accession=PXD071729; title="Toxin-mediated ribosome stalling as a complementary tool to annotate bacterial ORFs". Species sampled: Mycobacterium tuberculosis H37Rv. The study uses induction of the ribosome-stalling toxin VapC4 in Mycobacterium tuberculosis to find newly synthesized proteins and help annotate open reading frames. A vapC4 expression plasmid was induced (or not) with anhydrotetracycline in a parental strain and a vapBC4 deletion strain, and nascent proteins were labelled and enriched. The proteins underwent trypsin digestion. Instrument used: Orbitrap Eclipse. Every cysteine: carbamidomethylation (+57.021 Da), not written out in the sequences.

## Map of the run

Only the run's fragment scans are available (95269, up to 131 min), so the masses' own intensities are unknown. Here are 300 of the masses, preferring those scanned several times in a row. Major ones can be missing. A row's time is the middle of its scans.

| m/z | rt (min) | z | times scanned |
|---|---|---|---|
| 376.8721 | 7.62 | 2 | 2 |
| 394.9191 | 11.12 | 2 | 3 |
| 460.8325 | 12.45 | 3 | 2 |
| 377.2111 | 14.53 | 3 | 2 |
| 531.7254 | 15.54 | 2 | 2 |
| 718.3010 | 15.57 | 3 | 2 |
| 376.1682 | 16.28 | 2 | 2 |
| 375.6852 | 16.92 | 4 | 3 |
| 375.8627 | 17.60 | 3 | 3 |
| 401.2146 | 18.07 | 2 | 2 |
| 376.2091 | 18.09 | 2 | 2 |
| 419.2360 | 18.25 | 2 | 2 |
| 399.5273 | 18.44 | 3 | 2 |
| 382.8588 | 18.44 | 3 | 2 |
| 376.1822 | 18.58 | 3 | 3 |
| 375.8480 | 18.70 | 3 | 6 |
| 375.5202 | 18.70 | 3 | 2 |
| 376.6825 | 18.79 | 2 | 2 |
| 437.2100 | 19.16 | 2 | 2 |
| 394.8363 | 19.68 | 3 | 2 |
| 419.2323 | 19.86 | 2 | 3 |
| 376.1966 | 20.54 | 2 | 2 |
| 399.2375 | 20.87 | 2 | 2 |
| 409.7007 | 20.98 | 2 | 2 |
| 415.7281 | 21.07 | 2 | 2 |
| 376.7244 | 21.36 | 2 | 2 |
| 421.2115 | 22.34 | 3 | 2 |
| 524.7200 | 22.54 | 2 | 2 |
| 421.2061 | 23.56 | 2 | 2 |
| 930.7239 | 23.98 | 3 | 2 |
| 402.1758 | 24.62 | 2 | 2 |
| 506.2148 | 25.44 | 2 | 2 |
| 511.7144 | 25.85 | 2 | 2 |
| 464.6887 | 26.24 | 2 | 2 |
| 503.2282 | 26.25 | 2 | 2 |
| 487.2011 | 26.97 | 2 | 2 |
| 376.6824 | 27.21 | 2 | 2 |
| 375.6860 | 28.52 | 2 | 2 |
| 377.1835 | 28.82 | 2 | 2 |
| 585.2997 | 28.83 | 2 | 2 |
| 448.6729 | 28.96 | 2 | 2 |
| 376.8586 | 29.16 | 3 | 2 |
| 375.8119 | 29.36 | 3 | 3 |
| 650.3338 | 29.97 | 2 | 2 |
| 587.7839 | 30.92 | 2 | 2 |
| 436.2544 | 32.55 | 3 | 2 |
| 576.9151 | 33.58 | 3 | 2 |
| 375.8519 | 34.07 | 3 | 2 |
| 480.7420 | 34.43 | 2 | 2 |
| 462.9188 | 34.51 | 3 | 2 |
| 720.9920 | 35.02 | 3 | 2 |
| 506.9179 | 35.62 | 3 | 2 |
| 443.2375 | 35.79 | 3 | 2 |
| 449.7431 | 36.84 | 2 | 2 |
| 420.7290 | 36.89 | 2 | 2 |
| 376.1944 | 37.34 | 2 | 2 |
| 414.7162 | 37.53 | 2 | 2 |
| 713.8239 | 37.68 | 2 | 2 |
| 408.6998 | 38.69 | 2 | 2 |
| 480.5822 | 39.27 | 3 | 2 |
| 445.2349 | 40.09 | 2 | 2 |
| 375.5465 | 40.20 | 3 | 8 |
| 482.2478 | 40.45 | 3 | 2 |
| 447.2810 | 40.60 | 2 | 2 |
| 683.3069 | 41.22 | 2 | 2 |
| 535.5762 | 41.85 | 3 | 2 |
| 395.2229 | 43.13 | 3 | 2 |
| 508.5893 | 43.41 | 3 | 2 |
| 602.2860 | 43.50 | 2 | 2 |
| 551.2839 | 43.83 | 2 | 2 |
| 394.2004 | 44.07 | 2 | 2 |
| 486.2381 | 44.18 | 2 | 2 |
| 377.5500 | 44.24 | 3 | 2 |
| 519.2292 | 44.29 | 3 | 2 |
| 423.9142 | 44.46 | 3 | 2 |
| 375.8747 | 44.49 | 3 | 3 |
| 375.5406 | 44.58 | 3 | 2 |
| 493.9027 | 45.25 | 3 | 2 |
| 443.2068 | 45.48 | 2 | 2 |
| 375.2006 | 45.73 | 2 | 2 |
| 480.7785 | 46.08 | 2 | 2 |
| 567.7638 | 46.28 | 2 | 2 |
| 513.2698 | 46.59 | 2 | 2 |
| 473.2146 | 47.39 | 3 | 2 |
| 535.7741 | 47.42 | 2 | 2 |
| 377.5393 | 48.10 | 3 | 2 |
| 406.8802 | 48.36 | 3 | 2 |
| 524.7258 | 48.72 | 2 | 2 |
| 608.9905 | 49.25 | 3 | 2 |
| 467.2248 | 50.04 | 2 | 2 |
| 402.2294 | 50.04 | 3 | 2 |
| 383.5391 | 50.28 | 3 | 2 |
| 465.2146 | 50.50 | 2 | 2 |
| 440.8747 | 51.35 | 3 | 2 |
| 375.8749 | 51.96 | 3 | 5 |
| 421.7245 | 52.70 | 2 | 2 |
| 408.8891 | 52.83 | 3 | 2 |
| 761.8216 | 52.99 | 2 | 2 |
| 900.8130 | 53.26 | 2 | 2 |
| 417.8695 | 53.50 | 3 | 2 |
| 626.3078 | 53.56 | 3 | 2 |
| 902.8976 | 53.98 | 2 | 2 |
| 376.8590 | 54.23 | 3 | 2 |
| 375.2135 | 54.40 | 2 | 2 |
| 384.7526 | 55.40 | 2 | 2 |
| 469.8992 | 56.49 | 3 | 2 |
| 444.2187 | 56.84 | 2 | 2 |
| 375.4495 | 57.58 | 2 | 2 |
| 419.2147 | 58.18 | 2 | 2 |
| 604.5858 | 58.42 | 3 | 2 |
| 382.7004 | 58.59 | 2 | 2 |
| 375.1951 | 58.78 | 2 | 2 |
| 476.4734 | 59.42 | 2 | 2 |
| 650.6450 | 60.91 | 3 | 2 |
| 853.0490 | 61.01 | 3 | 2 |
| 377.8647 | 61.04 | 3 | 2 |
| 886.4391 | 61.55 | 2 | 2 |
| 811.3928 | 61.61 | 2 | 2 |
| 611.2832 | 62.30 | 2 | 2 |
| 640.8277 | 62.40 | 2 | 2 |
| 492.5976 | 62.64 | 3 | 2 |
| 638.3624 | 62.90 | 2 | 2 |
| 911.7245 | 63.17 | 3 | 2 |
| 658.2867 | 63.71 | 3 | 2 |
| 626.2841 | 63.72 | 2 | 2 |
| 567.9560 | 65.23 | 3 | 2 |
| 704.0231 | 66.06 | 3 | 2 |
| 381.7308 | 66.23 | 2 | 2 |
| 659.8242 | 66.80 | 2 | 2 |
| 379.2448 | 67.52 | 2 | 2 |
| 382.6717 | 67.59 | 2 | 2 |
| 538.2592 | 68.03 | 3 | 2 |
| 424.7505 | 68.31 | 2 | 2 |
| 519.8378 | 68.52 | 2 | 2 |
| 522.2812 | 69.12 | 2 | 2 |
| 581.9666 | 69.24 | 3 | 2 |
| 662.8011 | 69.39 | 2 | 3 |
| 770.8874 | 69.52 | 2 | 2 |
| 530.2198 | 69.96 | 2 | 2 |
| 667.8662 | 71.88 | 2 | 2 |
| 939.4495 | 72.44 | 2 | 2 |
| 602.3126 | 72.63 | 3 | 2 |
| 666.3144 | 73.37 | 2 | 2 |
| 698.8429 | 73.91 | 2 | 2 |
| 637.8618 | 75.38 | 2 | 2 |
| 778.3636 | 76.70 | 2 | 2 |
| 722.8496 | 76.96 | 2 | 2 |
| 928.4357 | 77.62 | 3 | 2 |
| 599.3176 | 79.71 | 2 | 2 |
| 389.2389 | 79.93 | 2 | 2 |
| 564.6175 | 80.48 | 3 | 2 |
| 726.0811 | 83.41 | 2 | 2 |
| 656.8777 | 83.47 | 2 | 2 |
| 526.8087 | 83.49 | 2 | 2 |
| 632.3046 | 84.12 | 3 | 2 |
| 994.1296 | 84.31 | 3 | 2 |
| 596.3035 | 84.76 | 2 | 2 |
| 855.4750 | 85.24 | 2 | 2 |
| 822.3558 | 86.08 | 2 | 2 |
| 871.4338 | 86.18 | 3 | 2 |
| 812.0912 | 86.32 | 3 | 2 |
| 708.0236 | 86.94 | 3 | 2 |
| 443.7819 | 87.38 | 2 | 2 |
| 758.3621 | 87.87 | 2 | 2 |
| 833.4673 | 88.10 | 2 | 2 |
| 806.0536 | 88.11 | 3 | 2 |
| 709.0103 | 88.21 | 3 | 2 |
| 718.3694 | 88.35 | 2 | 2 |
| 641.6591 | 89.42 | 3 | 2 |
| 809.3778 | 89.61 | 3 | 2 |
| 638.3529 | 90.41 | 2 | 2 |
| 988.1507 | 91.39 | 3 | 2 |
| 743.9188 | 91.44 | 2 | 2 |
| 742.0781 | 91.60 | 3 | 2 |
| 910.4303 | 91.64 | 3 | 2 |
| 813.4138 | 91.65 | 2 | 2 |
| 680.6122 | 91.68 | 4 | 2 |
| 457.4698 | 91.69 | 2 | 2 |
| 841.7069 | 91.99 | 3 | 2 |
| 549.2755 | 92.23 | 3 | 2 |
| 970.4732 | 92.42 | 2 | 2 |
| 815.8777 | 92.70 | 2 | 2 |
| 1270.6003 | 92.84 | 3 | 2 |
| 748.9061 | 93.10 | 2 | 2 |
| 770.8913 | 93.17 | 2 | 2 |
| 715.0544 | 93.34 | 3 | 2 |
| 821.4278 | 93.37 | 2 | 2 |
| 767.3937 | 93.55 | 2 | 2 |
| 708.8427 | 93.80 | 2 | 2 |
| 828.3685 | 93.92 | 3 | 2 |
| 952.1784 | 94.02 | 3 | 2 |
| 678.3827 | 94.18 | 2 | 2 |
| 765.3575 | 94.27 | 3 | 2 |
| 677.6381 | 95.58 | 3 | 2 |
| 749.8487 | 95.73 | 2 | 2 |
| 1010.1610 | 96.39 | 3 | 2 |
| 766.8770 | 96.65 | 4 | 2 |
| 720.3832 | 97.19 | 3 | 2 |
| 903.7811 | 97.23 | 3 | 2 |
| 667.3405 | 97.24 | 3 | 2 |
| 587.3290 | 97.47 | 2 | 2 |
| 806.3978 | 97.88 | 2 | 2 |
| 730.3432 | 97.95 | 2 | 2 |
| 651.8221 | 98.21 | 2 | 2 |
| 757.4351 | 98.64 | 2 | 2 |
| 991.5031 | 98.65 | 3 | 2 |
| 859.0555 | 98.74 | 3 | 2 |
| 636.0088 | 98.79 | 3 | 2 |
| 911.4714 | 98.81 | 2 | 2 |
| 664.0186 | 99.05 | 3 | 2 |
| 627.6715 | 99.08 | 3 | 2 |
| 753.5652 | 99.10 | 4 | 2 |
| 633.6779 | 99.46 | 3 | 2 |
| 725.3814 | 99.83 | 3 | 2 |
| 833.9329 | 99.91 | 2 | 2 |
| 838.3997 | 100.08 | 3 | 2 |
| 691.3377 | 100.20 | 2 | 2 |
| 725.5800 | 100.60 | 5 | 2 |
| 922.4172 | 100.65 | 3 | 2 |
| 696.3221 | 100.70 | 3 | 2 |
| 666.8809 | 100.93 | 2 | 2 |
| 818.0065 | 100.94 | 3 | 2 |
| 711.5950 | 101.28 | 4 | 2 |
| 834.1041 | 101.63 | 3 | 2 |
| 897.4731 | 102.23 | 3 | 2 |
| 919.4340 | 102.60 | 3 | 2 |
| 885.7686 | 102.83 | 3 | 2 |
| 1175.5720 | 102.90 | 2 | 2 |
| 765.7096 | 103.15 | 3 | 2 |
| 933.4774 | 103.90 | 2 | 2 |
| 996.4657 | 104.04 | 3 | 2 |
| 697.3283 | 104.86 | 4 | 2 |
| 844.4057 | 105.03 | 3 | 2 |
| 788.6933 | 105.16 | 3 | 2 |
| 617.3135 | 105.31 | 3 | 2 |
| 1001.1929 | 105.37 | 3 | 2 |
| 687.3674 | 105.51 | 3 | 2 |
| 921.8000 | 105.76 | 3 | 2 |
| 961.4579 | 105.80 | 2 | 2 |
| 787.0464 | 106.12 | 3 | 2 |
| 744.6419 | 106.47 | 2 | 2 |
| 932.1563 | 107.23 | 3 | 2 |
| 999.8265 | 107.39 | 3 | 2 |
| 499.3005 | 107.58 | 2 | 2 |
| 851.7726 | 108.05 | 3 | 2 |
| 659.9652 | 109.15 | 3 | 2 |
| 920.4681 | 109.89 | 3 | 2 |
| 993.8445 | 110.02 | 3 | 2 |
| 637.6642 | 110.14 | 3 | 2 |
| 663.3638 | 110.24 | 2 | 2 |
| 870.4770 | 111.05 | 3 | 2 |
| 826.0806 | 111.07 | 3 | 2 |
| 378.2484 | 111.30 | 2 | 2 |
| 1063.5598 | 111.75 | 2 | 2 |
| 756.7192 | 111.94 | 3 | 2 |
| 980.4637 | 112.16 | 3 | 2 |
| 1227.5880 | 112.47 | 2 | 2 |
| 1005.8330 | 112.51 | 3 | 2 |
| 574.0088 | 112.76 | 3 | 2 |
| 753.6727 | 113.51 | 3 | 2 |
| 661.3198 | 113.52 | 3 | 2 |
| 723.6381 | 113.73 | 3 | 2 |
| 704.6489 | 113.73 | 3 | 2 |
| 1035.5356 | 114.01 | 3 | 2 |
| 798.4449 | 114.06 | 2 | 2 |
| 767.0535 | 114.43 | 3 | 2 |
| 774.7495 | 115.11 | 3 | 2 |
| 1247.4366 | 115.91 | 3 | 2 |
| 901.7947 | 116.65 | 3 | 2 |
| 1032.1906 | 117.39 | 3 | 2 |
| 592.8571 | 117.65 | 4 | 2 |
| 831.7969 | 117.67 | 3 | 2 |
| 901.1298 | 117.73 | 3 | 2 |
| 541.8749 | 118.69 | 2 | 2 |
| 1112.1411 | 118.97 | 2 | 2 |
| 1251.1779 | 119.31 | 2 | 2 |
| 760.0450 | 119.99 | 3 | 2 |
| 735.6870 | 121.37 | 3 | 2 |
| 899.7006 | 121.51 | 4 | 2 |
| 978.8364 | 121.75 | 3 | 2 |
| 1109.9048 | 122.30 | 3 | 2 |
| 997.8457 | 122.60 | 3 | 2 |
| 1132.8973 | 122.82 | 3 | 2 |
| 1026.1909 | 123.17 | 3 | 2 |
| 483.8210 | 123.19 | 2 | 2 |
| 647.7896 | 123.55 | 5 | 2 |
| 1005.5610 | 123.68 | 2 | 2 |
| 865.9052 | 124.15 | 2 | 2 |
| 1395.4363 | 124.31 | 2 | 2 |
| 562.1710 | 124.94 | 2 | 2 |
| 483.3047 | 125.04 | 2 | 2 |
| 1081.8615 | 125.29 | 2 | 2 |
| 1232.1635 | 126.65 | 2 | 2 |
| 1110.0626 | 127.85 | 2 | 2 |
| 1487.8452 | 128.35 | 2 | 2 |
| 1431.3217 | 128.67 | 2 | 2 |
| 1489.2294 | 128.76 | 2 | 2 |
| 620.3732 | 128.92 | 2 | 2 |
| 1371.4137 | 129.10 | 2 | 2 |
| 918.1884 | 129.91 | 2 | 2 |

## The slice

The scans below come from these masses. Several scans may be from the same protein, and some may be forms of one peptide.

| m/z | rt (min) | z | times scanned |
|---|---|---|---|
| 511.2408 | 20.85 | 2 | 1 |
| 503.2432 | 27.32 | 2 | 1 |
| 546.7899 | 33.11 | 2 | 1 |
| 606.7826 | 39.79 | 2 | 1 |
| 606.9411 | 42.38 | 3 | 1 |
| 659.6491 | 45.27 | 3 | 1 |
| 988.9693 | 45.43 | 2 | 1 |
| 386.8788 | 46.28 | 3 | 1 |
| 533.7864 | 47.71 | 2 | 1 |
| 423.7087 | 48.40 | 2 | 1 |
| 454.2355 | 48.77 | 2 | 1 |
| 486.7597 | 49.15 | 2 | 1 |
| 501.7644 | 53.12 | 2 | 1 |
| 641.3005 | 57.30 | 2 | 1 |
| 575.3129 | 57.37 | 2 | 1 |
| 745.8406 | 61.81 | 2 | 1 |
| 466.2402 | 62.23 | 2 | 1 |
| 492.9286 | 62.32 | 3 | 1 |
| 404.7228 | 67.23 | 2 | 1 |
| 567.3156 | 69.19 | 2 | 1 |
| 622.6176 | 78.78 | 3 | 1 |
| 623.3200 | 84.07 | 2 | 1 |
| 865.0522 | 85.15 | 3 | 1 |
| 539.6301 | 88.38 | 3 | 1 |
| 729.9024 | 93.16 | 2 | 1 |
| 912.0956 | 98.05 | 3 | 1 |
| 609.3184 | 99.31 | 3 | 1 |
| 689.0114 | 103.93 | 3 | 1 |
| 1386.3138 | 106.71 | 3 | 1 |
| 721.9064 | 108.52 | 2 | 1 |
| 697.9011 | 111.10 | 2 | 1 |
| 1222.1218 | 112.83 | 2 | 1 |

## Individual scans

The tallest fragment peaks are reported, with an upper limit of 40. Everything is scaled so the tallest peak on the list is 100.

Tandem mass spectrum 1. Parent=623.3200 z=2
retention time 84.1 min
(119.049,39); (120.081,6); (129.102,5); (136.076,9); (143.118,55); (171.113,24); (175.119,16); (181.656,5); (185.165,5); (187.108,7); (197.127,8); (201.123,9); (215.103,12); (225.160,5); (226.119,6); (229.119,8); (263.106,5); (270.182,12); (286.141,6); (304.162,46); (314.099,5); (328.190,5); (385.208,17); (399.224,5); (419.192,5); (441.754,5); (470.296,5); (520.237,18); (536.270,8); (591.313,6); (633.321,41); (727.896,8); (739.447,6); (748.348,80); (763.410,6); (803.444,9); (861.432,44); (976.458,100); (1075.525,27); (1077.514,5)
Shortlist:
* GLVDIDLTDER 99%
From: Uncharacterized protein (Rv2137c, O06238)
Ion assignments: 175.119 (y1 +R), 304.162 (y2 +E), 419.192 (y3 +D), 520.237 (y4 +T), 633.321 (y5 +L), 748.348 (y6 +D), 861.432 (y7 +I), 976.458 (y8 +D), 1075.525 (y9 +V), 171.113 (b2 +GL), 270.182 (b3 +V), 385.208 (b4 +D), 143.118 (a2), 187.108 (int(VD-CO)), 201.123 (int(DI-CO)), 215.103 (int(VD)), 229.119 (int(DI))

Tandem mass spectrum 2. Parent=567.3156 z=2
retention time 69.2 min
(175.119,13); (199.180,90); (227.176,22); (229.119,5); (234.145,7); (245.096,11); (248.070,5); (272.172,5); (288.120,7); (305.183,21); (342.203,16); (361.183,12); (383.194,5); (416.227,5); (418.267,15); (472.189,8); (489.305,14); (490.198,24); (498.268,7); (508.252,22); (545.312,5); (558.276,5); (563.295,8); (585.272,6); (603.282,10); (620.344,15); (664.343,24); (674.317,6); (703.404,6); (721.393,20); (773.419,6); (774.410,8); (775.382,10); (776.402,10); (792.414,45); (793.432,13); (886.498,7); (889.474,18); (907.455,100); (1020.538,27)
Shortlist:
* ILDATMAIASK 99%
From: HTH-type transcriptional repressor KstR (kstR, P96856)
Ion assignments: 234.145 (y2 +SK), 305.183 (y3 +A), 418.267 (y4 +I), 489.305 (y5 +A), 620.344 (y6 +M), 721.393 (y7 +T), 907.455 (y9 +DA), 1020.538 (y10 +L), 227.176 (b2 +IL), 342.203 (b3 +D), 774.410 (y8-H2O), 199.180 (a2), 229.119 (int(LD)), 288.120 (int(DAT))

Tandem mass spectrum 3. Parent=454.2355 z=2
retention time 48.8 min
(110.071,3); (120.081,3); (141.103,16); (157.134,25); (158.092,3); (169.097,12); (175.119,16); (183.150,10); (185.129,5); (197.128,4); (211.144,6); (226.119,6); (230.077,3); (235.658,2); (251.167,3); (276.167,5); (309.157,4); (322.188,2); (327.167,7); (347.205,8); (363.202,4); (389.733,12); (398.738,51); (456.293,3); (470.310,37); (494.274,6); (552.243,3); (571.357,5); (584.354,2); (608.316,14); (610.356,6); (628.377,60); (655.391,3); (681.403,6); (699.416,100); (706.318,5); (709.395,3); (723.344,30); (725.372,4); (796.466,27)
Shortlist:
* ALDNFATR 99%
From: Probable 1,4-alpha-glucan branching enzyme Rv3031 (Rv3031, P9WQ27)
Ion assignments: 175.119 (y1 +R), 276.167 (y2 +T), 347.205 (y3 +A), 494.274 (y4 +F), 608.316 (y5 +N), 723.344 (y6 +D), 185.129 (b2 +AL), 158.092 (y1-NH3), 706.318 (y6-NH3), 157.134 (a2), 120.081 (imm. F)

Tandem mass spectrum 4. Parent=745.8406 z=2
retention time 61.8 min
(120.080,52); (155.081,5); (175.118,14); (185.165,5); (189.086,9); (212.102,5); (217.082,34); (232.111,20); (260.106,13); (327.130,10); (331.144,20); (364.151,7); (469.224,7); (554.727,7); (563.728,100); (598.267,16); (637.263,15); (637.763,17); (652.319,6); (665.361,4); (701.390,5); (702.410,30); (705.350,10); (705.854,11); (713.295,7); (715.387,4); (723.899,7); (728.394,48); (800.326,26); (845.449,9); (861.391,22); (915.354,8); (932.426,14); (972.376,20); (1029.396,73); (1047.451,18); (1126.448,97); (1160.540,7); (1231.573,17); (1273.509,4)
Shortlist:
* CVAIDAPGCGLSDR 90%
From: AB hydrolase-1 domain-containing protein (Rv1190, O86348)
Ion assignments: 175.118 (y1 +R), 861.391 (y8), 932.426 (y9 +A), 1047.451 (y10 +D), 1160.540 (y11 +I), 1231.573 (y12 +A), 260.106 (b2 +CV), 331.144 (b3 +A), 232.111 (a2)
Probably co-isolated: TDFPGGDSDEMYR, 2+, precursor 745.30. Ions: 217.082 (b2), 364.151 (b3), 469.224 (y3), 598.267 (y4), 713.295 (y5), 800.326 (y6), 915.354 (y7), 972.376 (y8), 1029.396 (y9), 1126.448 (y10), 1273.509 (y11)

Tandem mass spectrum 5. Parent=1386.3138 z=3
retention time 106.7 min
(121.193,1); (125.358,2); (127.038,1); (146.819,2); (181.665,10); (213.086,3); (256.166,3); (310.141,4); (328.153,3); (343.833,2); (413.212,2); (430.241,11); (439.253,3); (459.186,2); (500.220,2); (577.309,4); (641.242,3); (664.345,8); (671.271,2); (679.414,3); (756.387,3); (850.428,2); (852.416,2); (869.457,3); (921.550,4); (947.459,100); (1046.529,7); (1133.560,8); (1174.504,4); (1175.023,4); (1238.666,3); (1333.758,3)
Shortlist:
* GVVINPVLETSEIPETMPDPDTDDEGCLSVPGESFPTGR 90%
From: Peptide deformylase (def, P9WIJ3)
Ion assignments: 430.241 (y4), 577.309 (y5 +F), 664.345 (y6 +S), 947.459 (y9 +PGE), 1046.529 (y10 +V), 1133.560 (y11 +S), 1174.504 (y22²⁺), 256.166 (b3 +GVV), 679.414 (b7), 921.550 (b9 +LE), 1238.666 (b12 +TSE), 413.212 (y4-NH3), 213.086 (int(PD)), 310.141 (int(PDP)), 328.153 (int(PET)), 439.253 (int(PVLE)), 641.242 (int(PDPDTD)), 671.271 (int(PETMPD))

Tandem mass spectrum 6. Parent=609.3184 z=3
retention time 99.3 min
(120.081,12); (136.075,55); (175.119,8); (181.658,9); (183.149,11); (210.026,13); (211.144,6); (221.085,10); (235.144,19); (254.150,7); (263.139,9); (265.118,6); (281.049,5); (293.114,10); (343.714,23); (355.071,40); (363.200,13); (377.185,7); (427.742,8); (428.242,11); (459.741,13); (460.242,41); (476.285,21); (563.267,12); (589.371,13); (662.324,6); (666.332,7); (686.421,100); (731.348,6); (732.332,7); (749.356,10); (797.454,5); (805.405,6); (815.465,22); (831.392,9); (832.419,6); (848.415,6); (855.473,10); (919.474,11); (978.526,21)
Shortlist:
* YNSELAAVYEPLLTSR 99%
From: Probable acyl-CoA dehydrogenase FadE8 (fadE8, I6X9J0)
Ion assignments: 175.119 (y1 +R), 363.200 (y3 +TS), 476.285 (y4 +L), 589.371 (y5 +L), 686.421 (y6 +P), 343.714 (y6²⁺), 815.465 (y7 +E), 978.526 (y8 +Y), 749.356 (b7), 848.415 (b8 +V), 797.454 (y7-H2O), 731.348 (b7-H2O), 732.332 (b7-NH3), 831.392 (b8-NH3), 183.149 (int(PL-CO)), 211.144 (int(PL)), 235.144 (int(VY-CO)), 263.139 (int(VY)), 265.118 (int(YE-CO)), 293.114 (int(YE)), 136.075 (imm. Y)

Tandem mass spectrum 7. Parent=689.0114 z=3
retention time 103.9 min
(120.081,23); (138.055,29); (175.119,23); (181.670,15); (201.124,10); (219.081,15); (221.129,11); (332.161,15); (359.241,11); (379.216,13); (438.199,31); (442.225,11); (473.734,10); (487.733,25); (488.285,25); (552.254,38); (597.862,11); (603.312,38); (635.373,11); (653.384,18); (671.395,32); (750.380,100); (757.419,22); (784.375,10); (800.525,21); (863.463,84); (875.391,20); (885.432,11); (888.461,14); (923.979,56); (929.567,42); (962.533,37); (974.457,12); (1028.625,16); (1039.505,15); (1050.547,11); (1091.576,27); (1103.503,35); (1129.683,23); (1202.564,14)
Shortlist:
* AM[Oxidation]ATRPACVEVLFDELAR 99%
From: Probable acyl-CoA dehydrogenase FadE8 (fadE8, I6X9J0)
Ion assignments: 175.119 (y1 +R), 359.241 (y3 +LA), 488.285 (y4 +E), 603.312 (y5 +D), 750.380 (y6 +F), 863.463 (y7 +L), 962.533 (y8 +V), 1091.576 (y9 +E), 888.461 (y15²⁺), 923.979 (y16²⁺ +A), 219.081 (b2 +AM[Oxidation]), 875.391 (b8), 438.199 (b8²⁺), 974.457 (b9 +V), 487.733 (b9²⁺), 1103.503 (b10 +E), 552.254 (b10²⁺), 1202.564 (b11 +V), 1039.505 (b10-CH4SO), 120.081 (imm. F)

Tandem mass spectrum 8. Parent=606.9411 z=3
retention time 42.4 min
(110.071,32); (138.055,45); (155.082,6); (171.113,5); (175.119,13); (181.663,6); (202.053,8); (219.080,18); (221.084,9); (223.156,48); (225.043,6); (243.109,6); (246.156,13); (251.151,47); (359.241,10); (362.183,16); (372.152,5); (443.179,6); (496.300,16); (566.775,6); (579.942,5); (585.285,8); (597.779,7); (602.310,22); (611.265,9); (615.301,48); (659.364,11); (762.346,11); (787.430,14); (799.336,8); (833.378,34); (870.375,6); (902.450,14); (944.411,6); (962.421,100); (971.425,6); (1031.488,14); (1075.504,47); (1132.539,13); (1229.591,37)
Shortlist:
* AM[Oxidation]ANGEPTEDQYHIAR 99%
From: HTH-type transcriptional repressor KstR (kstR, P96856)
Ion assignments: 175.119 (y1 +R), 246.156 (y2 +A), 359.241 (y3 +I), 496.300 (y4 +H), 659.364 (y5 +Y), 787.430 (y6 +Q), 902.450 (y7 +D), 1031.488 (y8 +E), 1132.539 (y9 +T), 566.775 (y9²⁺), 1229.591 (y10 +P), 615.301 (y10²⁺), 219.080 (b2 +AM[Oxidation]), 155.082 (b2-CH4SO), 243.109 (int(ANG)), 372.152 (int(ANGE)), 443.179 (int(PTED)), 110.071 (imm. H)
Probably co-isolated: HLEACPGCLR, 2+, precursor 606.78. Ions: 251.151 (b2), 602.310 (y5), 611.265 (b5), 833.378 (y7), 962.421 (y8), 1075.504 (y9)

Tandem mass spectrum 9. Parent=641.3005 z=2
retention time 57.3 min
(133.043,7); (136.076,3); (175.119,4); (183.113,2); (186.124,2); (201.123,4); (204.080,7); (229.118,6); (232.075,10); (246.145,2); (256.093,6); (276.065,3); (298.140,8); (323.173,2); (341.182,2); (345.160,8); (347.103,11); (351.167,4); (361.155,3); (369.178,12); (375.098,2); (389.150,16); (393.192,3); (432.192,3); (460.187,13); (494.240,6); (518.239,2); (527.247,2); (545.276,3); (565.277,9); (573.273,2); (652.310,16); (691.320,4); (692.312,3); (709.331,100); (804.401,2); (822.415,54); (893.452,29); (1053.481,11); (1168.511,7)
Shortlist:
* LDCALGSATSMR 99%
From: Probable acyl-CoA dehydrogenase FadE8 (fadE8, I6X9J0)
Ion assignments: 175.119 (y1 +R), 393.192 (y3 +SM), 494.240 (y4 +T), 565.277 (y5 +A), 652.310 (y6 +S), 709.331 (y7 +G), 822.415 (y8 +L), 893.452 (y9 +A), 1053.481 (y10 +C), 527.247 (y10²⁺), 1168.511 (y11 +D), 229.118 (b2 +LD), 389.150 (b3 +C), 460.187 (b4 +A), 573.273 (b5 +L), 691.320 (y7-H2O), 804.401 (y8-H2O), 518.239 (y10-H2O²⁺), 201.123 (a2), 361.155 (a3), 432.192 (a4), 545.276 (a5), 204.080 (int(CA-CO)), 232.075 (int(CA)), 276.065 (int(DC)), 345.160 (int(CAL)), 347.103 (int(DCA)), 133.043 (imm. C(cam))

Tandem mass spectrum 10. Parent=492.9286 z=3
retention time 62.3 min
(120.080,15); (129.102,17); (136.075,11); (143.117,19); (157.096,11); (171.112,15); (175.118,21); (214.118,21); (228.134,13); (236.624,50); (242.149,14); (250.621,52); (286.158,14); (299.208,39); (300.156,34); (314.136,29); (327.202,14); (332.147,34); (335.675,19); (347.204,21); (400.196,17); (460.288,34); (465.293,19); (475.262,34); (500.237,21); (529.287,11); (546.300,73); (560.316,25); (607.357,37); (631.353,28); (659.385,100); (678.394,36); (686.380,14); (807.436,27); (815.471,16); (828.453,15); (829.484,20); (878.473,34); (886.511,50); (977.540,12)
Shortlist:
* HGHPAVAEAFLATR 99%
From: Probable acyl-CoA dehydrogenase FadE8 (fadE8, I6X9J0)
Ion assignments: 175.118 (y1 +R), 347.204 (y3 +AT), 460.288 (y4 +L), 607.357 (y5 +F), 678.394 (y6 +A), 807.436 (y7 +E), 878.473 (y8 +A), 977.540 (y9 +V), 332.147 (b3 +HGH), 500.237 (b5 +PA), 250.621 (b5²⁺), 300.156 (b6²⁺ +V), 335.675 (b7²⁺ +A), 400.196 (b8²⁺ +E), 314.136 (b3-H2O), 120.080 (imm. F)
Probably co-isolated: VAALAGALSGR, 2+, precursor 493.29. Ions: 171.112 (b2), 242.149 (b3), 560.316 (y6), 631.353 (y7), 815.471 (y9), 886.511 (y10)

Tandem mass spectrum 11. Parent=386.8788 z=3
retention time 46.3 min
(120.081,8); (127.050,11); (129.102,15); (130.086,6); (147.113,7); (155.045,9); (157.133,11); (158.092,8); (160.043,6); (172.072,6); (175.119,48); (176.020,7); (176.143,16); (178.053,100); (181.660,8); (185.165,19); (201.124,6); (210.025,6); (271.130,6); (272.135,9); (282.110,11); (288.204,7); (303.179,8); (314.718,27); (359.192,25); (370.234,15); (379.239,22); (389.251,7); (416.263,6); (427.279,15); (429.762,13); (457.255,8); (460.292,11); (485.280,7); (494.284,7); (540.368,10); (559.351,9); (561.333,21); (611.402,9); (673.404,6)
Shortlist:
* GNETEALLRR 99%
From: Probable acyl-CoA dehydrogenase FadE8 (fadE8, I6X9J0)
Ion assignments: 175.119 (y1 +R), 314.718 (y5²⁺), 379.239 (y6²⁺ +E), 429.762 (y7²⁺ +T), 494.284 (y8²⁺ +E), 172.072 (b2 +GN), 158.092 (y1-NH3), 427.279 (y3-NH3), 540.368 (y4-NH3), 611.402 (y5-NH3), 370.234 (y6-H2O²⁺), 485.280 (y8-H2O²⁺), 155.045 (b2-NH3)

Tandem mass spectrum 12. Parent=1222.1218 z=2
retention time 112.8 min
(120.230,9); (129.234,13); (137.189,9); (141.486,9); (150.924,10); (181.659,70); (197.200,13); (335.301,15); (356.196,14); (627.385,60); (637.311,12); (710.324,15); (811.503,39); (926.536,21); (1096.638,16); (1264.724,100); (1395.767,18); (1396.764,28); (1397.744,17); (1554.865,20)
Shortlist:
* LGGQWGGAYGTMPAGLDLAPILER 90%
From: Probable acyl-CoA dehydrogenase FadE8 (fadE8, I6X9J0)
Ion assignments: 627.385 (y5), 811.503 (y7 +LA), 926.536 (y8 +D), 1096.638 (y10 +GL), 1264.724 (y12 +PA), 1395.767 (y13 +M), 356.196 (b4), 710.324 (b8-NH3), 1396.764 (y13 13C)

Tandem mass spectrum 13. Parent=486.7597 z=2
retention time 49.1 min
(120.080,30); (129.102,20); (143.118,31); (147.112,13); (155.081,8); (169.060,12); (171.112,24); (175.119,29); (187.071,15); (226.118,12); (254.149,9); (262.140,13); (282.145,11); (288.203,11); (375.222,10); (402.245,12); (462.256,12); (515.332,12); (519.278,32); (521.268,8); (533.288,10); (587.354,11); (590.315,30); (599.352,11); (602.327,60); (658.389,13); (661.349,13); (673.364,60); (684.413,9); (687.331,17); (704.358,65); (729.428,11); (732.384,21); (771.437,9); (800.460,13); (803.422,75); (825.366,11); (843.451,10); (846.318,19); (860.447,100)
Shortlist:
* EGLADAQLR 99%
From: Probable 1,4-alpha-glucan branching enzyme Rv3031 (Rv3031, P9WQ27)
Ion assignments: 175.119 (y1 +R), 288.203 (y2 +L), 602.327 (y5 +DAQ), 673.364 (y6 +A), 187.071 (b2 +EG), 169.060 (b2-H2O), 282.145 (b3-H2O)
Probably co-isolated: ATAAAVLAER, 2+, precursor 486.78. Ions: 587.354 (y5), 658.389 (y6), 729.428 (y7), 800.460 (y8)

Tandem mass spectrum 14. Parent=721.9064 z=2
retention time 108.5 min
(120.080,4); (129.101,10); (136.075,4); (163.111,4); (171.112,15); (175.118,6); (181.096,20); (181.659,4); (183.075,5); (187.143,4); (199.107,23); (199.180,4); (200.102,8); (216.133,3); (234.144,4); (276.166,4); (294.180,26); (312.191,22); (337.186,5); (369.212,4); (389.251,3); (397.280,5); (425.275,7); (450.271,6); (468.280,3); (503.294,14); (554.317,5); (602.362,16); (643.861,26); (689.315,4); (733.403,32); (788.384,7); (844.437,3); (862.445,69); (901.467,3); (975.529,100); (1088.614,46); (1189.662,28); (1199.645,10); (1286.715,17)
Shortlist:
* GVPTIIEMVNLTR 99%
From: Probable acyl-CoA dehydrogenase FadE8 (fadE8, I6X9J0)
Ion assignments: 175.118 (y1 +R), 276.166 (y2 +T), 389.251 (y3 +L), 503.294 (y4 +N), 602.362 (y5 +V), 733.403 (y6 +M), 862.445 (y7 +E), 975.529 (y8 +I), 1088.614 (y9 +I), 1189.662 (y10 +T), 1286.715 (y11 +P), 643.861 (y11²⁺), 468.280 (b5), 844.437 (y7-H2O), 337.186 (b4-H2O), 450.271 (b5-H2O), 129.101 (a2), 171.112 (int(PT-CO)), 181.096 (int(PT-H2O)), 199.107 (int(PT)), 294.180 (int(PTI-H2O)), 312.191 (int(PTI)), 425.275 (int(PTII)), 554.317 (int(PTIIE))

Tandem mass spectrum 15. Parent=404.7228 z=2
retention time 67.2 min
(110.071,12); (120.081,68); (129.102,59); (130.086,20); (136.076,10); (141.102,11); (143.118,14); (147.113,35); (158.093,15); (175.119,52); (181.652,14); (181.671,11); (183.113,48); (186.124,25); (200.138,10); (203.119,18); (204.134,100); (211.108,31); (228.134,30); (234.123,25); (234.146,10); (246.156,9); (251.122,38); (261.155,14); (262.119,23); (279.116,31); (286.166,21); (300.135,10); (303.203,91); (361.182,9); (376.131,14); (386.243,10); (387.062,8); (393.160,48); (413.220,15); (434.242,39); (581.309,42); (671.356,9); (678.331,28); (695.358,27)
Shortlist:
* LNFMVGK 99%
From: HTH-type transcriptional repressor KstR (kstR, P96856)
Ion assignments: 147.113 (y1 +K), 204.134 (y2 +G), 303.203 (y3 +V), 434.242 (y4 +M), 581.309 (y5 +F), 695.358 (y6 +N), 228.134 (b2 +LN), 129.102 (y1-H2O), 130.086 (y1-NH3), 186.124 (y2-H2O), 678.331 (y6-NH3), 211.108 (b2-NH3), 200.138 (a2), 234.123 (int(NF-CO)), 251.122 (int(FM-CO)), 262.119 (int(NF)), 279.116 (int(FM)), 393.160 (int(NFM)), 120.081 (imm. F)

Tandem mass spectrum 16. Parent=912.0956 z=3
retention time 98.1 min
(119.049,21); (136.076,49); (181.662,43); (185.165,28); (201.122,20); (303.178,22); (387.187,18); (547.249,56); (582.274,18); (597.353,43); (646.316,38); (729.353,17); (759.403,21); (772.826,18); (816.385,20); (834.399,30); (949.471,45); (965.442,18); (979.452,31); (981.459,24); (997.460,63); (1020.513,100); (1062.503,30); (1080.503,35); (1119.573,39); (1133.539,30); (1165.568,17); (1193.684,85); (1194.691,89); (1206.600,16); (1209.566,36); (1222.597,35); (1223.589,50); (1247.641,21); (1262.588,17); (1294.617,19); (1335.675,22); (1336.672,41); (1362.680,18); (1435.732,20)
Shortlist:
* LGNHANASSEVEYDGAVAW[Trp->Kynurenin]LVGEEGR 40%
* another sequence or form 60%
From: Probable acyl-CoA dehydrogenase FadE8 (fadE8, I6X9J0), if the peptide is right
Ion assignments: 547.249 (y5), 646.316 (y6 +V), 759.403 (y7 +L), 949.471 (y8 +W[Trp->Kynurenin]), 1020.513 (y9 +A), 1119.573 (y10 +V), 1247.641 (y12 +GA), 1362.680 (y13 +D), 1080.503 (b11), 1209.566 (b12 +E), 772.826 (b15²⁺ +YDG), 834.399 (b9-H2O), 1062.503 (b11-H2O), 979.452 (b19-H2O²⁺), 136.076 (imm. Y)

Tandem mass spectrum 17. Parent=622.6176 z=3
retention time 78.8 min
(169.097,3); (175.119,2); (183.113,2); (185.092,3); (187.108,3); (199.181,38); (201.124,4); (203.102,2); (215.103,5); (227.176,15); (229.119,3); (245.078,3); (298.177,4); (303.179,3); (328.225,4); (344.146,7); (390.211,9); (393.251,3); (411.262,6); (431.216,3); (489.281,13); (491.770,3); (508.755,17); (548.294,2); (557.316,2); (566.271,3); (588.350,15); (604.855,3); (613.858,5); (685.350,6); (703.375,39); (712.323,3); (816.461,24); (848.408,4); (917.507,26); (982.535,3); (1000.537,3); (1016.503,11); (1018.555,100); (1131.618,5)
Shortlist:
* VDEVEYDPAYHELMR 99%
From: Probable acyl-CoA dehydrogenase FadE8 (fadE8, I6X9J0)
Ion assignments: 175.119 (y1 +R), 548.294 (y4 +ELM), 685.350 (y5 +H), 848.408 (y6 +Y), 1016.503 (y8 +PA), 508.755 (y8²⁺), 566.271 (y9²⁺ +D), 712.323 (y11²⁺ +EY), 215.103 (b2 +VD), 344.146 (b3 +E), 187.108 (a2)
Probably co-isolated: IITTLDVVSAGR, 2+, precursor 622.86. Ions: 227.176 (b2), 303.179 (y3), 328.225 (b3), 390.211 (y4), 489.281 (y5), 588.350 (y6), 703.375 (y7), 816.461 (y8), 917.507 (y9), 1018.555 (y10)

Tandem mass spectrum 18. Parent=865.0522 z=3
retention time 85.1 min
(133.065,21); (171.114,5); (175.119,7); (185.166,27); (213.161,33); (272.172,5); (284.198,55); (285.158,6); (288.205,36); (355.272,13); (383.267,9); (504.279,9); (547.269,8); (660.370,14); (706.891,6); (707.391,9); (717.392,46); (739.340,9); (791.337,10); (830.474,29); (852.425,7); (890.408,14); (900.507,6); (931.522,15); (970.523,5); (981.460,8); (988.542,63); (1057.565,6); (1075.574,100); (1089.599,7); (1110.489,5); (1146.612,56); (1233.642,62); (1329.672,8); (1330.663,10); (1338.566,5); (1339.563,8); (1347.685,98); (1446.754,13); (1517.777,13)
Shortlist:
* STAHAAEALECLGGN[Deamidated]GYVEDSGMPR 55%
* STAHAAEALECLGGNGYVEDSGMPR isolated at M+1 30%
* another sequence or form 15%
A deamidated peptide is hard to tell from a heavier isotope of the unmodified one.
From: Probable acyl-CoA dehydrogenase FadE8 (fadE8, I6X9J0)
Ion assignments, taking the likeliest candidate: 175.119 (y1 +R), 272.172 (y2 +P), 547.269 (y5 +SGM), 791.337 (y7 +ED), 890.408 (y8 +V), 1110.489 (y10 +GY), 1339.563 (y13 +GGN[Deamidated]), 739.340 (b8), 852.425 (b9 +L), 981.460 (b10 +E)

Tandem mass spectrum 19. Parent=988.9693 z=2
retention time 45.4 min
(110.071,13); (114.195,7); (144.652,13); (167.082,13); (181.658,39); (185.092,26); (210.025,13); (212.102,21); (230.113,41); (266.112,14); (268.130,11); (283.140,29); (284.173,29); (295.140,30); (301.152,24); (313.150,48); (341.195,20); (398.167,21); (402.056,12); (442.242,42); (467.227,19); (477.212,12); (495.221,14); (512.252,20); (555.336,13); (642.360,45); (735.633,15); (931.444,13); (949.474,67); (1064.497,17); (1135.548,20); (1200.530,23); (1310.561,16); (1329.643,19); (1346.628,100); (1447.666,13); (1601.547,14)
Shortlist:
* AGTTQATPNADGSYSLTGHK 99%
From: Probable acyl-CoA dehydrogenase FadE8 (fadE8, I6X9J0)
Ion assignments: 284.173 (y2 +HK), 341.195 (y3 +G), 442.242 (y4 +T), 555.336 (y5 +L), 642.360 (y6 +S), 949.474 (y9 +GSY), 1064.497 (y10 +D), 1135.548 (y11 +A), 1346.628 (y13 +PN), 1447.666 (y14 +T), 230.113 (b3 +AGT), 212.102 (b3-H2O), 313.150 (b4-H2O), 512.252 (b6-H2O), 283.140 (int(PNA)), 301.152 (int(TQA)), 398.167 (int(PNAD)), 110.071 (imm. H)

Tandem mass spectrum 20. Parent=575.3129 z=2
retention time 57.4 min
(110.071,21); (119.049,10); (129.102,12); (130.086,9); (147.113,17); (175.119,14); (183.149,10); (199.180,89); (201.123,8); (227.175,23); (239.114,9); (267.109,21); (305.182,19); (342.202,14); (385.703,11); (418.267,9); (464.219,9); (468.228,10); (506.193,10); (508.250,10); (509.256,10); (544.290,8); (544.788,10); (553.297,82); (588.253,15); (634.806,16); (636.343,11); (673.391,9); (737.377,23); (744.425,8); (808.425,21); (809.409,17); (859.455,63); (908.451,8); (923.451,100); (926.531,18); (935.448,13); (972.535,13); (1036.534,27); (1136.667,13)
Compared with scan 2, this peptide measures about 15.99 Da heavier. Recurring here: that scan's b2, b3, y3 and y4. Shifted by that mass: scan 2's y6 to 636.343, y9 to 923.451, y10 to 1036.534.
Shortlist:
* ILDATM[Oxidation]AIASK 99%
From: HTH-type transcriptional repressor KstR (kstR, P96856)
Ion assignments: 147.113 (y1 +K), 305.182 (y3 +AS), 418.267 (y4 +I), 636.343 (y6 +M[Oxidation]A), 808.425 (y8 +AT), 923.451 (y9 +D), 1036.534 (y10 +L), 227.175 (b2 +IL), 342.202 (b3 +D), 129.102 (y1-H2O), 130.086 (y1-NH3), 673.391 (y7-CH4SO), 744.425 (y8-CH4SO), 859.455 (y9-CH4SO), 972.535 (y10-CH4SO), 199.180 (a2)

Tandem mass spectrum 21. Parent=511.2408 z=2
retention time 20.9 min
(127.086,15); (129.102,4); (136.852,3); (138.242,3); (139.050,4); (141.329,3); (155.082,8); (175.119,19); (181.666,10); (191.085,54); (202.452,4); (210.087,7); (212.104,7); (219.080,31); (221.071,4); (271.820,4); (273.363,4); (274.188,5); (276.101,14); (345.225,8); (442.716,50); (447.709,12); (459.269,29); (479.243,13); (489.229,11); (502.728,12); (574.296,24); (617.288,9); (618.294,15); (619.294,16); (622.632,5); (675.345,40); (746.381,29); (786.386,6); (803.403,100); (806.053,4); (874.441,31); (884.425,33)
Shortlist:
* M[Oxidation]AGATDNAVR 99%
From: Probable acyl-CoA dehydrogenase FadE8 (fadE8, I6X9J0)
Ion assignments: 175.119 (y1 +R), 274.188 (y2 +V), 345.225 (y3 +A), 459.269 (y4 +N), 574.296 (y5 +D), 675.345 (y6 +T), 746.381 (y7 +A), 803.403 (y8 +G), 874.441 (y9 +A), 219.080 (b2 +M[Oxidation]A), 276.101 (b3 +G), 155.082 (b2-CH4SO), 212.104 (b3-CH4SO), 191.085 (a2), 479.243 (p-CH4SO²⁺), 502.728 (p-NH3²⁺)

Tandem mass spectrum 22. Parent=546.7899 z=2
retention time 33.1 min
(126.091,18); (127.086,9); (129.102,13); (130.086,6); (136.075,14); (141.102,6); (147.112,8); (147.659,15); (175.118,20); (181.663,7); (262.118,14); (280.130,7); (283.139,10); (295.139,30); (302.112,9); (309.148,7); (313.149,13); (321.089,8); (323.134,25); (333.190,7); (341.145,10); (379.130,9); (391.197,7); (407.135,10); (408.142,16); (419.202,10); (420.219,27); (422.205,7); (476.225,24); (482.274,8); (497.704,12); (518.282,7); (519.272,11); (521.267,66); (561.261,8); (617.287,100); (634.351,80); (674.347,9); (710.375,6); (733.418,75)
Shortlist: no reliable match

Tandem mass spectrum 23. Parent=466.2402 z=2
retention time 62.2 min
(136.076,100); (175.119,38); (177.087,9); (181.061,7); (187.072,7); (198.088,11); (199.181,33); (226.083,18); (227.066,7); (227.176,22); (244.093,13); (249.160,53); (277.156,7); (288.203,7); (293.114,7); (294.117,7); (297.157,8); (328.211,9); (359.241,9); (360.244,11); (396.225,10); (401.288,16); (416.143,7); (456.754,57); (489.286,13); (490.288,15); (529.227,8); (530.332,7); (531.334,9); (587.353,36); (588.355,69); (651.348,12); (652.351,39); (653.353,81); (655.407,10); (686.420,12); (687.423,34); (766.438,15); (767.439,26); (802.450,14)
Shortlist:
* LLIGDQDSA 45%
* another sequence or form 55%
From: HTH-type transcriptional repressor KstR (kstR, P96856), if the peptide is right
Ion assignments: 177.087 (y2 +SA), 227.176 (b2 +LL), 199.181 (a2)
Probably co-isolated: QDVGELLR, 2+, precursor 465.26. Ions: 175.119 (y1), 244.093 (b2), 288.203 (y2), 401.288 (y3), 529.227 (b5), 530.332 (y4), 587.353 (y5), 686.420 (y6)

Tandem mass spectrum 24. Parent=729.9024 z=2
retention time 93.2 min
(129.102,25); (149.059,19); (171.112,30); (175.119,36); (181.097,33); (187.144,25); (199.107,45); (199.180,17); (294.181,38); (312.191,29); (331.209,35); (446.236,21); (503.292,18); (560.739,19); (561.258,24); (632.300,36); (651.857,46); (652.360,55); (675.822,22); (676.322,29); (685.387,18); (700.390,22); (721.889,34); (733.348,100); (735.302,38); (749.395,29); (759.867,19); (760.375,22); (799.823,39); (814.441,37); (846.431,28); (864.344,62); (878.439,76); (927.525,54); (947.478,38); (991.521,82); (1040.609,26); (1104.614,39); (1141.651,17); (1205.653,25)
Against scan 14, this peptide measures about 15.99 Da heavier. Recurring here: scan 14's y1 and y4. Moved by the same mass: scan 14's y6 to 749.395, y7 to 878.439, y8 to 991.521, y9 to 1104.614, y10 to 1205.653.
Shortlist:
* GVPTIIEM[Oxidation]VNLTR 99%
From: Probable acyl-CoA dehydrogenase FadE8 (fadE8, I6X9J0)
Ion assignments: 175.119 (y1 +R), 503.292 (y4 +NLT), 749.395 (y6 +M[Oxidation]V), 878.439 (y7 +E), 991.521 (y8 +I), 1104.614 (y9 +I), 1205.653 (y10 +T), 651.857 (y11²⁺ +P), 814.441 (y7-CH4SO), 927.525 (y8-CH4SO), 1040.609 (y9-CH4SO), 1141.651 (y10-CH4SO), 129.102 (a2), 294.181 (int(PTI-H2O)), 312.191 (int(PTI)), 652.360 (y11²⁺ 13C)

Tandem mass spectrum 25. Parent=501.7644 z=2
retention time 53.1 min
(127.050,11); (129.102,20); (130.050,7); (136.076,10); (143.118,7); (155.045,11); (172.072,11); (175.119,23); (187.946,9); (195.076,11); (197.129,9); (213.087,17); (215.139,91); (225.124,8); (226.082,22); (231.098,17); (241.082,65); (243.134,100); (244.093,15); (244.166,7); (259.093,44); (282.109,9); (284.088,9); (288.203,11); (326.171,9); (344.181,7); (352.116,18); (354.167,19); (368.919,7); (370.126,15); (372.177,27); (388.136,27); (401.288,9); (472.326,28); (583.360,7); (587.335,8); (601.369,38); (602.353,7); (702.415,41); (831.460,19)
Shortlist:
* GNETEALLR 99%
From: Probable acyl-CoA dehydrogenase FadE8 (fadE8, I6X9J0)
Ion assignments: 175.119 (y1 +R), 288.203 (y2 +L), 401.288 (y3 +L), 472.326 (y4 +A), 601.369 (y5 +E), 702.415 (y6 +T), 831.460 (y7 +E), 172.072 (b2 +GN), 583.360 (y5-H2O), 155.045 (b2-NH3), 284.088 (b3-NH3)

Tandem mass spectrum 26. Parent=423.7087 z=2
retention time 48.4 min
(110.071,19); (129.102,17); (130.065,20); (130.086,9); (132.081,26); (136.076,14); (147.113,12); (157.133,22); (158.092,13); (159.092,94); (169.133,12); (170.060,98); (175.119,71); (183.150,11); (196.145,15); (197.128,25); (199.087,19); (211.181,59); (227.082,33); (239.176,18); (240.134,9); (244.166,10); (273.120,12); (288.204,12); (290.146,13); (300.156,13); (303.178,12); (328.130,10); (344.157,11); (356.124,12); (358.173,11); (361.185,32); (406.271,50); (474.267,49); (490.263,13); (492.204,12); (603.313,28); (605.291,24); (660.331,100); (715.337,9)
Shortlist:
* WGELADR 99%
From: Probable acyl-CoA dehydrogenase FadE8 (fadE8, I6X9J0)
Ion assignments: 175.119 (y1 +R), 290.146 (y2 +D), 361.185 (y3 +A), 474.267 (y4 +L), 603.313 (y5 +E), 660.331 (y6 +G), 158.092 (y1-NH3), 273.120 (y2-NH3), 344.157 (y3-NH3), 300.156 (int(GEL)), 159.092 (imm. W)

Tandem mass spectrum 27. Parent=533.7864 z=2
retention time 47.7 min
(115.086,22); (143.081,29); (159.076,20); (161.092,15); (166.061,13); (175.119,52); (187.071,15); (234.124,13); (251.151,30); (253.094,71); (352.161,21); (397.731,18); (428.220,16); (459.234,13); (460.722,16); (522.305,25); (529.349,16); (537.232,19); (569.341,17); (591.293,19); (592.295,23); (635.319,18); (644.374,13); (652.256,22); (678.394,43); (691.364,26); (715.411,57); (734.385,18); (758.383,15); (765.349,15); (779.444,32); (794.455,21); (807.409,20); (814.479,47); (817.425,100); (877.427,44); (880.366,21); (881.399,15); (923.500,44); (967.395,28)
Shortlist:
* DHVADQILR 99%
From: Probable 1,4-alpha-glucan branching enzyme Rv3031 (Rv3031, P9WQ27)
Ion assignments: 175.119 (y1 +R), 529.349 (y4 +QIL), 644.374 (y5 +D), 715.411 (y6 +A), 814.479 (y7 +V), 253.094 (b2 +DH), 352.161 (b3 +V)

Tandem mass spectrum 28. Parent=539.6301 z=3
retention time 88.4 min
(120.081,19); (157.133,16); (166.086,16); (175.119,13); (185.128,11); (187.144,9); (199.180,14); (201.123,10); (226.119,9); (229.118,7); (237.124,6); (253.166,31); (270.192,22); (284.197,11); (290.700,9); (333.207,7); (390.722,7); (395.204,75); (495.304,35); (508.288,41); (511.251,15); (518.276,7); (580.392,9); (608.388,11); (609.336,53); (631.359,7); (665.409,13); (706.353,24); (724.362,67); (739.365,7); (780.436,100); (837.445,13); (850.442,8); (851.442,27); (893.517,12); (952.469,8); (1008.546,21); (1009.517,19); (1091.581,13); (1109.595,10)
Shortlist:
* LRPQLGDLDTIGYR 99%
From: Probable acyl-CoA dehydrogenase FadE8 (fadE8, I6X9J0)
Ion assignments: 175.119 (y1 +R), 395.204 (y3 +GY), 508.288 (y4 +I), 609.336 (y5 +T), 724.362 (y6 +D), 837.445 (y7 +L), 952.469 (y8 +D), 270.192 (b2 +LR), 495.304 (b4 +PQ), 608.388 (b5 +L), 665.409 (b6 +G), 333.207 (b6²⁺), 780.436 (b7 +D), 390.722 (b7²⁺), 893.517 (b8 +L), 1008.546 (b9 +D), 1109.595 (b10 +T), 706.353 (y6-H2O), 253.166 (b2-NH3), 1091.581 (b10-H2O), 580.392 (a5), 201.123 (int(DL-CO)), 226.119 (int(PQ)), 229.118 (int(DL)), 511.251 (int(PQLGD))

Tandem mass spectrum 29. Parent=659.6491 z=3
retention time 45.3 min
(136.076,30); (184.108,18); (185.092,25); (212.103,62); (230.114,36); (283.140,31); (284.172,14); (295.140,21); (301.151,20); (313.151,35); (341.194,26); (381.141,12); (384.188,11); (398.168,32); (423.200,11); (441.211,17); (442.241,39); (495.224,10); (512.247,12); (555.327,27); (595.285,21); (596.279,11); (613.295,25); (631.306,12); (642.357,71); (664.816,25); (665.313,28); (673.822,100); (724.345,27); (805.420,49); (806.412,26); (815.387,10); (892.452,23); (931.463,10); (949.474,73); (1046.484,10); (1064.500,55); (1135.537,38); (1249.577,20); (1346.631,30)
Same neutral mass as scan 19, in a different charge state and at about the same time. Shared peaks include that scan's y3, y4, y5, y6, y9, y10, y11 and y13.
Shortlist:
* AGTTQATPNADGSYSLTGHK 99%
From: Probable acyl-CoA dehydrogenase FadE8 (fadE8, I6X9J0)
Ion assignments: 284.172 (y2 +HK), 341.194 (y3 +G), 442.241 (y4 +T), 555.327 (y5 +L), 642.357 (y6 +S), 805.420 (y7 +Y), 892.452 (y8 +S), 949.474 (y9 +G), 1064.500 (y10 +D), 1135.537 (y11 +A), 1249.577 (y12 +N), 1346.631 (y13 +P), 673.822 (y13²⁺), 724.345 (y14²⁺ +T), 230.114 (b3 +AGT), 631.306 (b7), 931.463 (y9-H2O), 1046.484 (y10-H2O), 664.816 (y13-H2O²⁺), 665.313 (y13-NH3²⁺), 815.387 (y16-NH3²⁺), 212.103 (b3-H2O), 313.151 (b4-H2O), 441.211 (b5-H2O), 512.247 (b6-H2O), 613.295 (b7-H2O), 283.140 (int(PNA)), 301.151 (int(TQA)), 384.188 (int(ATPN)), 398.168 (int(PNAD)), 136.076 (imm. Y)

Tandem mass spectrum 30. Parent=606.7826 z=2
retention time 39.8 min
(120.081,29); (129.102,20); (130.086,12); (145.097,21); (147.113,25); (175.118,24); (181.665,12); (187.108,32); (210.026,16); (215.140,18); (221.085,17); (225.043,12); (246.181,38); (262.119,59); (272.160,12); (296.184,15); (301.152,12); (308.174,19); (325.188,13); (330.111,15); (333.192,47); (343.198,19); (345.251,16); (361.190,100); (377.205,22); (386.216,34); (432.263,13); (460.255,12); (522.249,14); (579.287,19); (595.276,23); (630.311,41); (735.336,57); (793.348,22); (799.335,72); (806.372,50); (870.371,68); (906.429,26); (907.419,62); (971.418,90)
Shortlist:
* AGITAGM[Oxidation]SMTEK 95%
From: Probable acyl-CoA dehydrogenase FadE8 (fadE8, I6X9J0)
Ion assignments: 147.113 (y1 +K), 377.205 (y3 +TE), 595.276 (y5 +SM), 799.335 (y7 +GM[Oxidation]), 870.371 (y8 +A), 971.418 (y9 +T), 343.198 (b4), 129.102 (y1-H2O), 130.086 (y1-NH3), 735.336 (y7-CH4SO), 806.372 (y8-CH4SO), 907.419 (y9-CH4SO), 325.188 (b4-H2O), 272.160 (int(GIT))
Probably co-isolated: VAHIEYDPNR, 2+, precursor 607.30. Ions: 175.118 (y1), 308.174 (b3), 386.216 (y3), 793.348 (y6), 906.429 (y7)

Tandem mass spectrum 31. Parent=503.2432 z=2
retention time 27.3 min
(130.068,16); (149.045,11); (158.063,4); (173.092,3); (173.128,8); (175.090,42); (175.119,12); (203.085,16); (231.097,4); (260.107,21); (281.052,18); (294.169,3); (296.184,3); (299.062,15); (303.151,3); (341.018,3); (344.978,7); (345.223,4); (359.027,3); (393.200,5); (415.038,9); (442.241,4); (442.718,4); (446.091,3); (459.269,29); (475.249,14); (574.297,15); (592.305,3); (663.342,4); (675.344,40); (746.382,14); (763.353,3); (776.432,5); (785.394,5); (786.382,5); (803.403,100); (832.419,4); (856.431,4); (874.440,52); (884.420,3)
Compared with scan 21, this peptide measures about 16.00 Da lighter. The peaks in common include scan 21's y1, y3, y4, y5, y6, y7, y8 and y9. Moved by the same mass: that scan's b2 to 203.085, b3 to 260.107.
Shortlist:
* MAGATDNAVR 99%
From: Probable acyl-CoA dehydrogenase FadE8 (fadE8, I6X9J0)
Ion assignments: 175.119 (y1 +R), 345.223 (y3 +AV), 459.269 (y4 +N), 574.297 (y5 +D), 675.344 (y6 +T), 746.382 (y7 +A), 803.403 (y8 +G), 874.440 (y9 +A), 203.085 (b2 +MA), 260.107 (b3 +G), 442.241 (y4-NH3), 785.394 (y8-H2O), 786.382 (y8-NH3), 393.200 (y8-H2O²⁺), 856.431 (y9-H2O), 175.090 (a2), 173.092 (int(AT))

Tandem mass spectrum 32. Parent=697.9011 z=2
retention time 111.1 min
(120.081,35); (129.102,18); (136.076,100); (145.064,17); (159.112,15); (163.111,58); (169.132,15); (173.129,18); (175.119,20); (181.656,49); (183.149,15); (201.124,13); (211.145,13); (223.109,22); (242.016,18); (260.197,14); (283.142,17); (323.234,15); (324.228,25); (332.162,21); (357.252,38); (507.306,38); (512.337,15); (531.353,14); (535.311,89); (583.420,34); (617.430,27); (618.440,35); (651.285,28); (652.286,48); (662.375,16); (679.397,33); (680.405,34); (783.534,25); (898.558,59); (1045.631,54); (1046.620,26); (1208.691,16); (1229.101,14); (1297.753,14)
Shortlist:
* VSYFDSLPLLIK 99%
From: SnoaL-like domain-containing protein (Rv1439c, O06820)
Ion assignments: 260.197 (y2 +IK), 583.420 (y5 +PLL), 783.534 (y7 +SL), 898.558 (y8 +D), 1045.631 (y9 +F), 1208.691 (y10 +Y), 129.102 (y1-H2O), 332.162 (b3-H2O), 159.112 (a2), 324.228 (int(LPL)), 120.081 (imm. F), 136.076 (imm. Y)

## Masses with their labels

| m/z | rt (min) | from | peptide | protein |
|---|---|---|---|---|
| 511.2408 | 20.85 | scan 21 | M[Oxidation]AGATDNAVR | fadE8 |
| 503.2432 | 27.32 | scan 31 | MAGATDNAVR | fadE8 |
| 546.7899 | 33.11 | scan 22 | not assigned | - |
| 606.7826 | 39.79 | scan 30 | AGITAGM[Oxidation]SMTEK | fadE8 |
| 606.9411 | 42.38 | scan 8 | AM[Oxidation]ANGEPTEDQYHIAR | kstR |
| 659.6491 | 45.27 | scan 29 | AGTTQATPNADGSYSLTGHK | fadE8 |
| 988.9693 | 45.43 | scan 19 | AGTTQATPNADGSYSLTGHK | fadE8 |
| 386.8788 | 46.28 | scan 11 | GNETEALLRR | fadE8 |
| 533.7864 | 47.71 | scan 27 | DHVADQILR | Rv3031 |
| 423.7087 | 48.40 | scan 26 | WGELADR | fadE8 |
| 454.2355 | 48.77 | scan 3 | ALDNFATR | Rv3031 |
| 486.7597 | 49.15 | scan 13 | EGLADAQLR | Rv3031 |
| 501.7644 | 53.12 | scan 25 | GNETEALLR | fadE8 |
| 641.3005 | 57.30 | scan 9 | LDCALGSATSMR | fadE8 |
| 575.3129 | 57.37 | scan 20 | ILDATM[Oxidation]AIASK | kstR |
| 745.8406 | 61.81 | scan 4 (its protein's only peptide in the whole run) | CVAIDAPGCGLSDR | AB hydrolase-1 domain-containing protein (O86348) (rests on one peptide) |
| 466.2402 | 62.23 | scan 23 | LLIGDQDSA (only a guess) | kstR, if the peptide is right |
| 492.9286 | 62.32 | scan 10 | HGHPAVAEAFLATR | fadE8 |
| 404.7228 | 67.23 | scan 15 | LNFMVGK | kstR |
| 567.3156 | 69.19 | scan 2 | ILDATMAIASK | kstR |
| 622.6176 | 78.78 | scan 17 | VDEVEYDPAYHELMR | fadE8 |
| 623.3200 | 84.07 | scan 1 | GLVDIDLTDER | Uncharacterized protein (O06238) |
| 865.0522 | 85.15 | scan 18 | STAHAAEALECLGGN[Deamidated]GYVEDSGMPR (uncertain) | fadE8 |
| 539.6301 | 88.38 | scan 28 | LRPQLGDLDTIGYR | fadE8 |
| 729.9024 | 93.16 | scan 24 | GVPTIIEM[Oxidation]VNLTR | fadE8 |
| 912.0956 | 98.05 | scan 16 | LGNHANASSEVEYDGAVAW[Trp->Kynurenin]LVGEEGR (only a guess) | fadE8, if the peptide is right |
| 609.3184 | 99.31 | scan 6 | YNSELAAVYEPLLTSR | fadE8 |
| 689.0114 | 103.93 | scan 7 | AM[Oxidation]ATRPACVEVLFDELAR | fadE8 |
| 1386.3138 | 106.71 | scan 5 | GVVINPVLETSEIPETMPDPDTDDEGCLSVPGESFPTGR | def |
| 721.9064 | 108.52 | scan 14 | GVPTIIEMVNLTR | fadE8 |
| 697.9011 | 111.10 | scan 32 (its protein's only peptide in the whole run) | VSYFDSLPLLIK | SnoaL-like domain-containing protein (O06820) (rests on one peptide) |
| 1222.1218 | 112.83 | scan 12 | LGGQWGGAYGTMPAGLDLAPILER | fadE8 |

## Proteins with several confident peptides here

- Scans 2, 8, 15 and 20: 3 peptides of HTH-type transcriptional repressor KstR (kstR, P96856). These scans cover residues 42-52, 114-120 and 164-179 of its 220 residues. Scan 23 may belong here too.
- Scans 3, 13 and 27: 3 peptides of Probable 1,4-alpha-glucan branching enzyme Rv3031 (Rv3031, P9WQ27). These scans cover residues 134-141, 185-193 and 445-453 of its 526 residues.
- Scans 6, 7, 9, 10, 11, 12, 14, 17, 18, 19, 21, 24, 25, 26, 28, 29, 30 and 31: 15 peptides of Probable acyl-CoA dehydrogenase FadE8 (fadE8, I6X9J0). These scans cover residues 56-62, 77-91, 143-158, 171-182, 190-209, 282-306, 353-372, 386-410, 435-452, 467-480 and 500-537 of its 542 residues. Scan 16 may belong here too.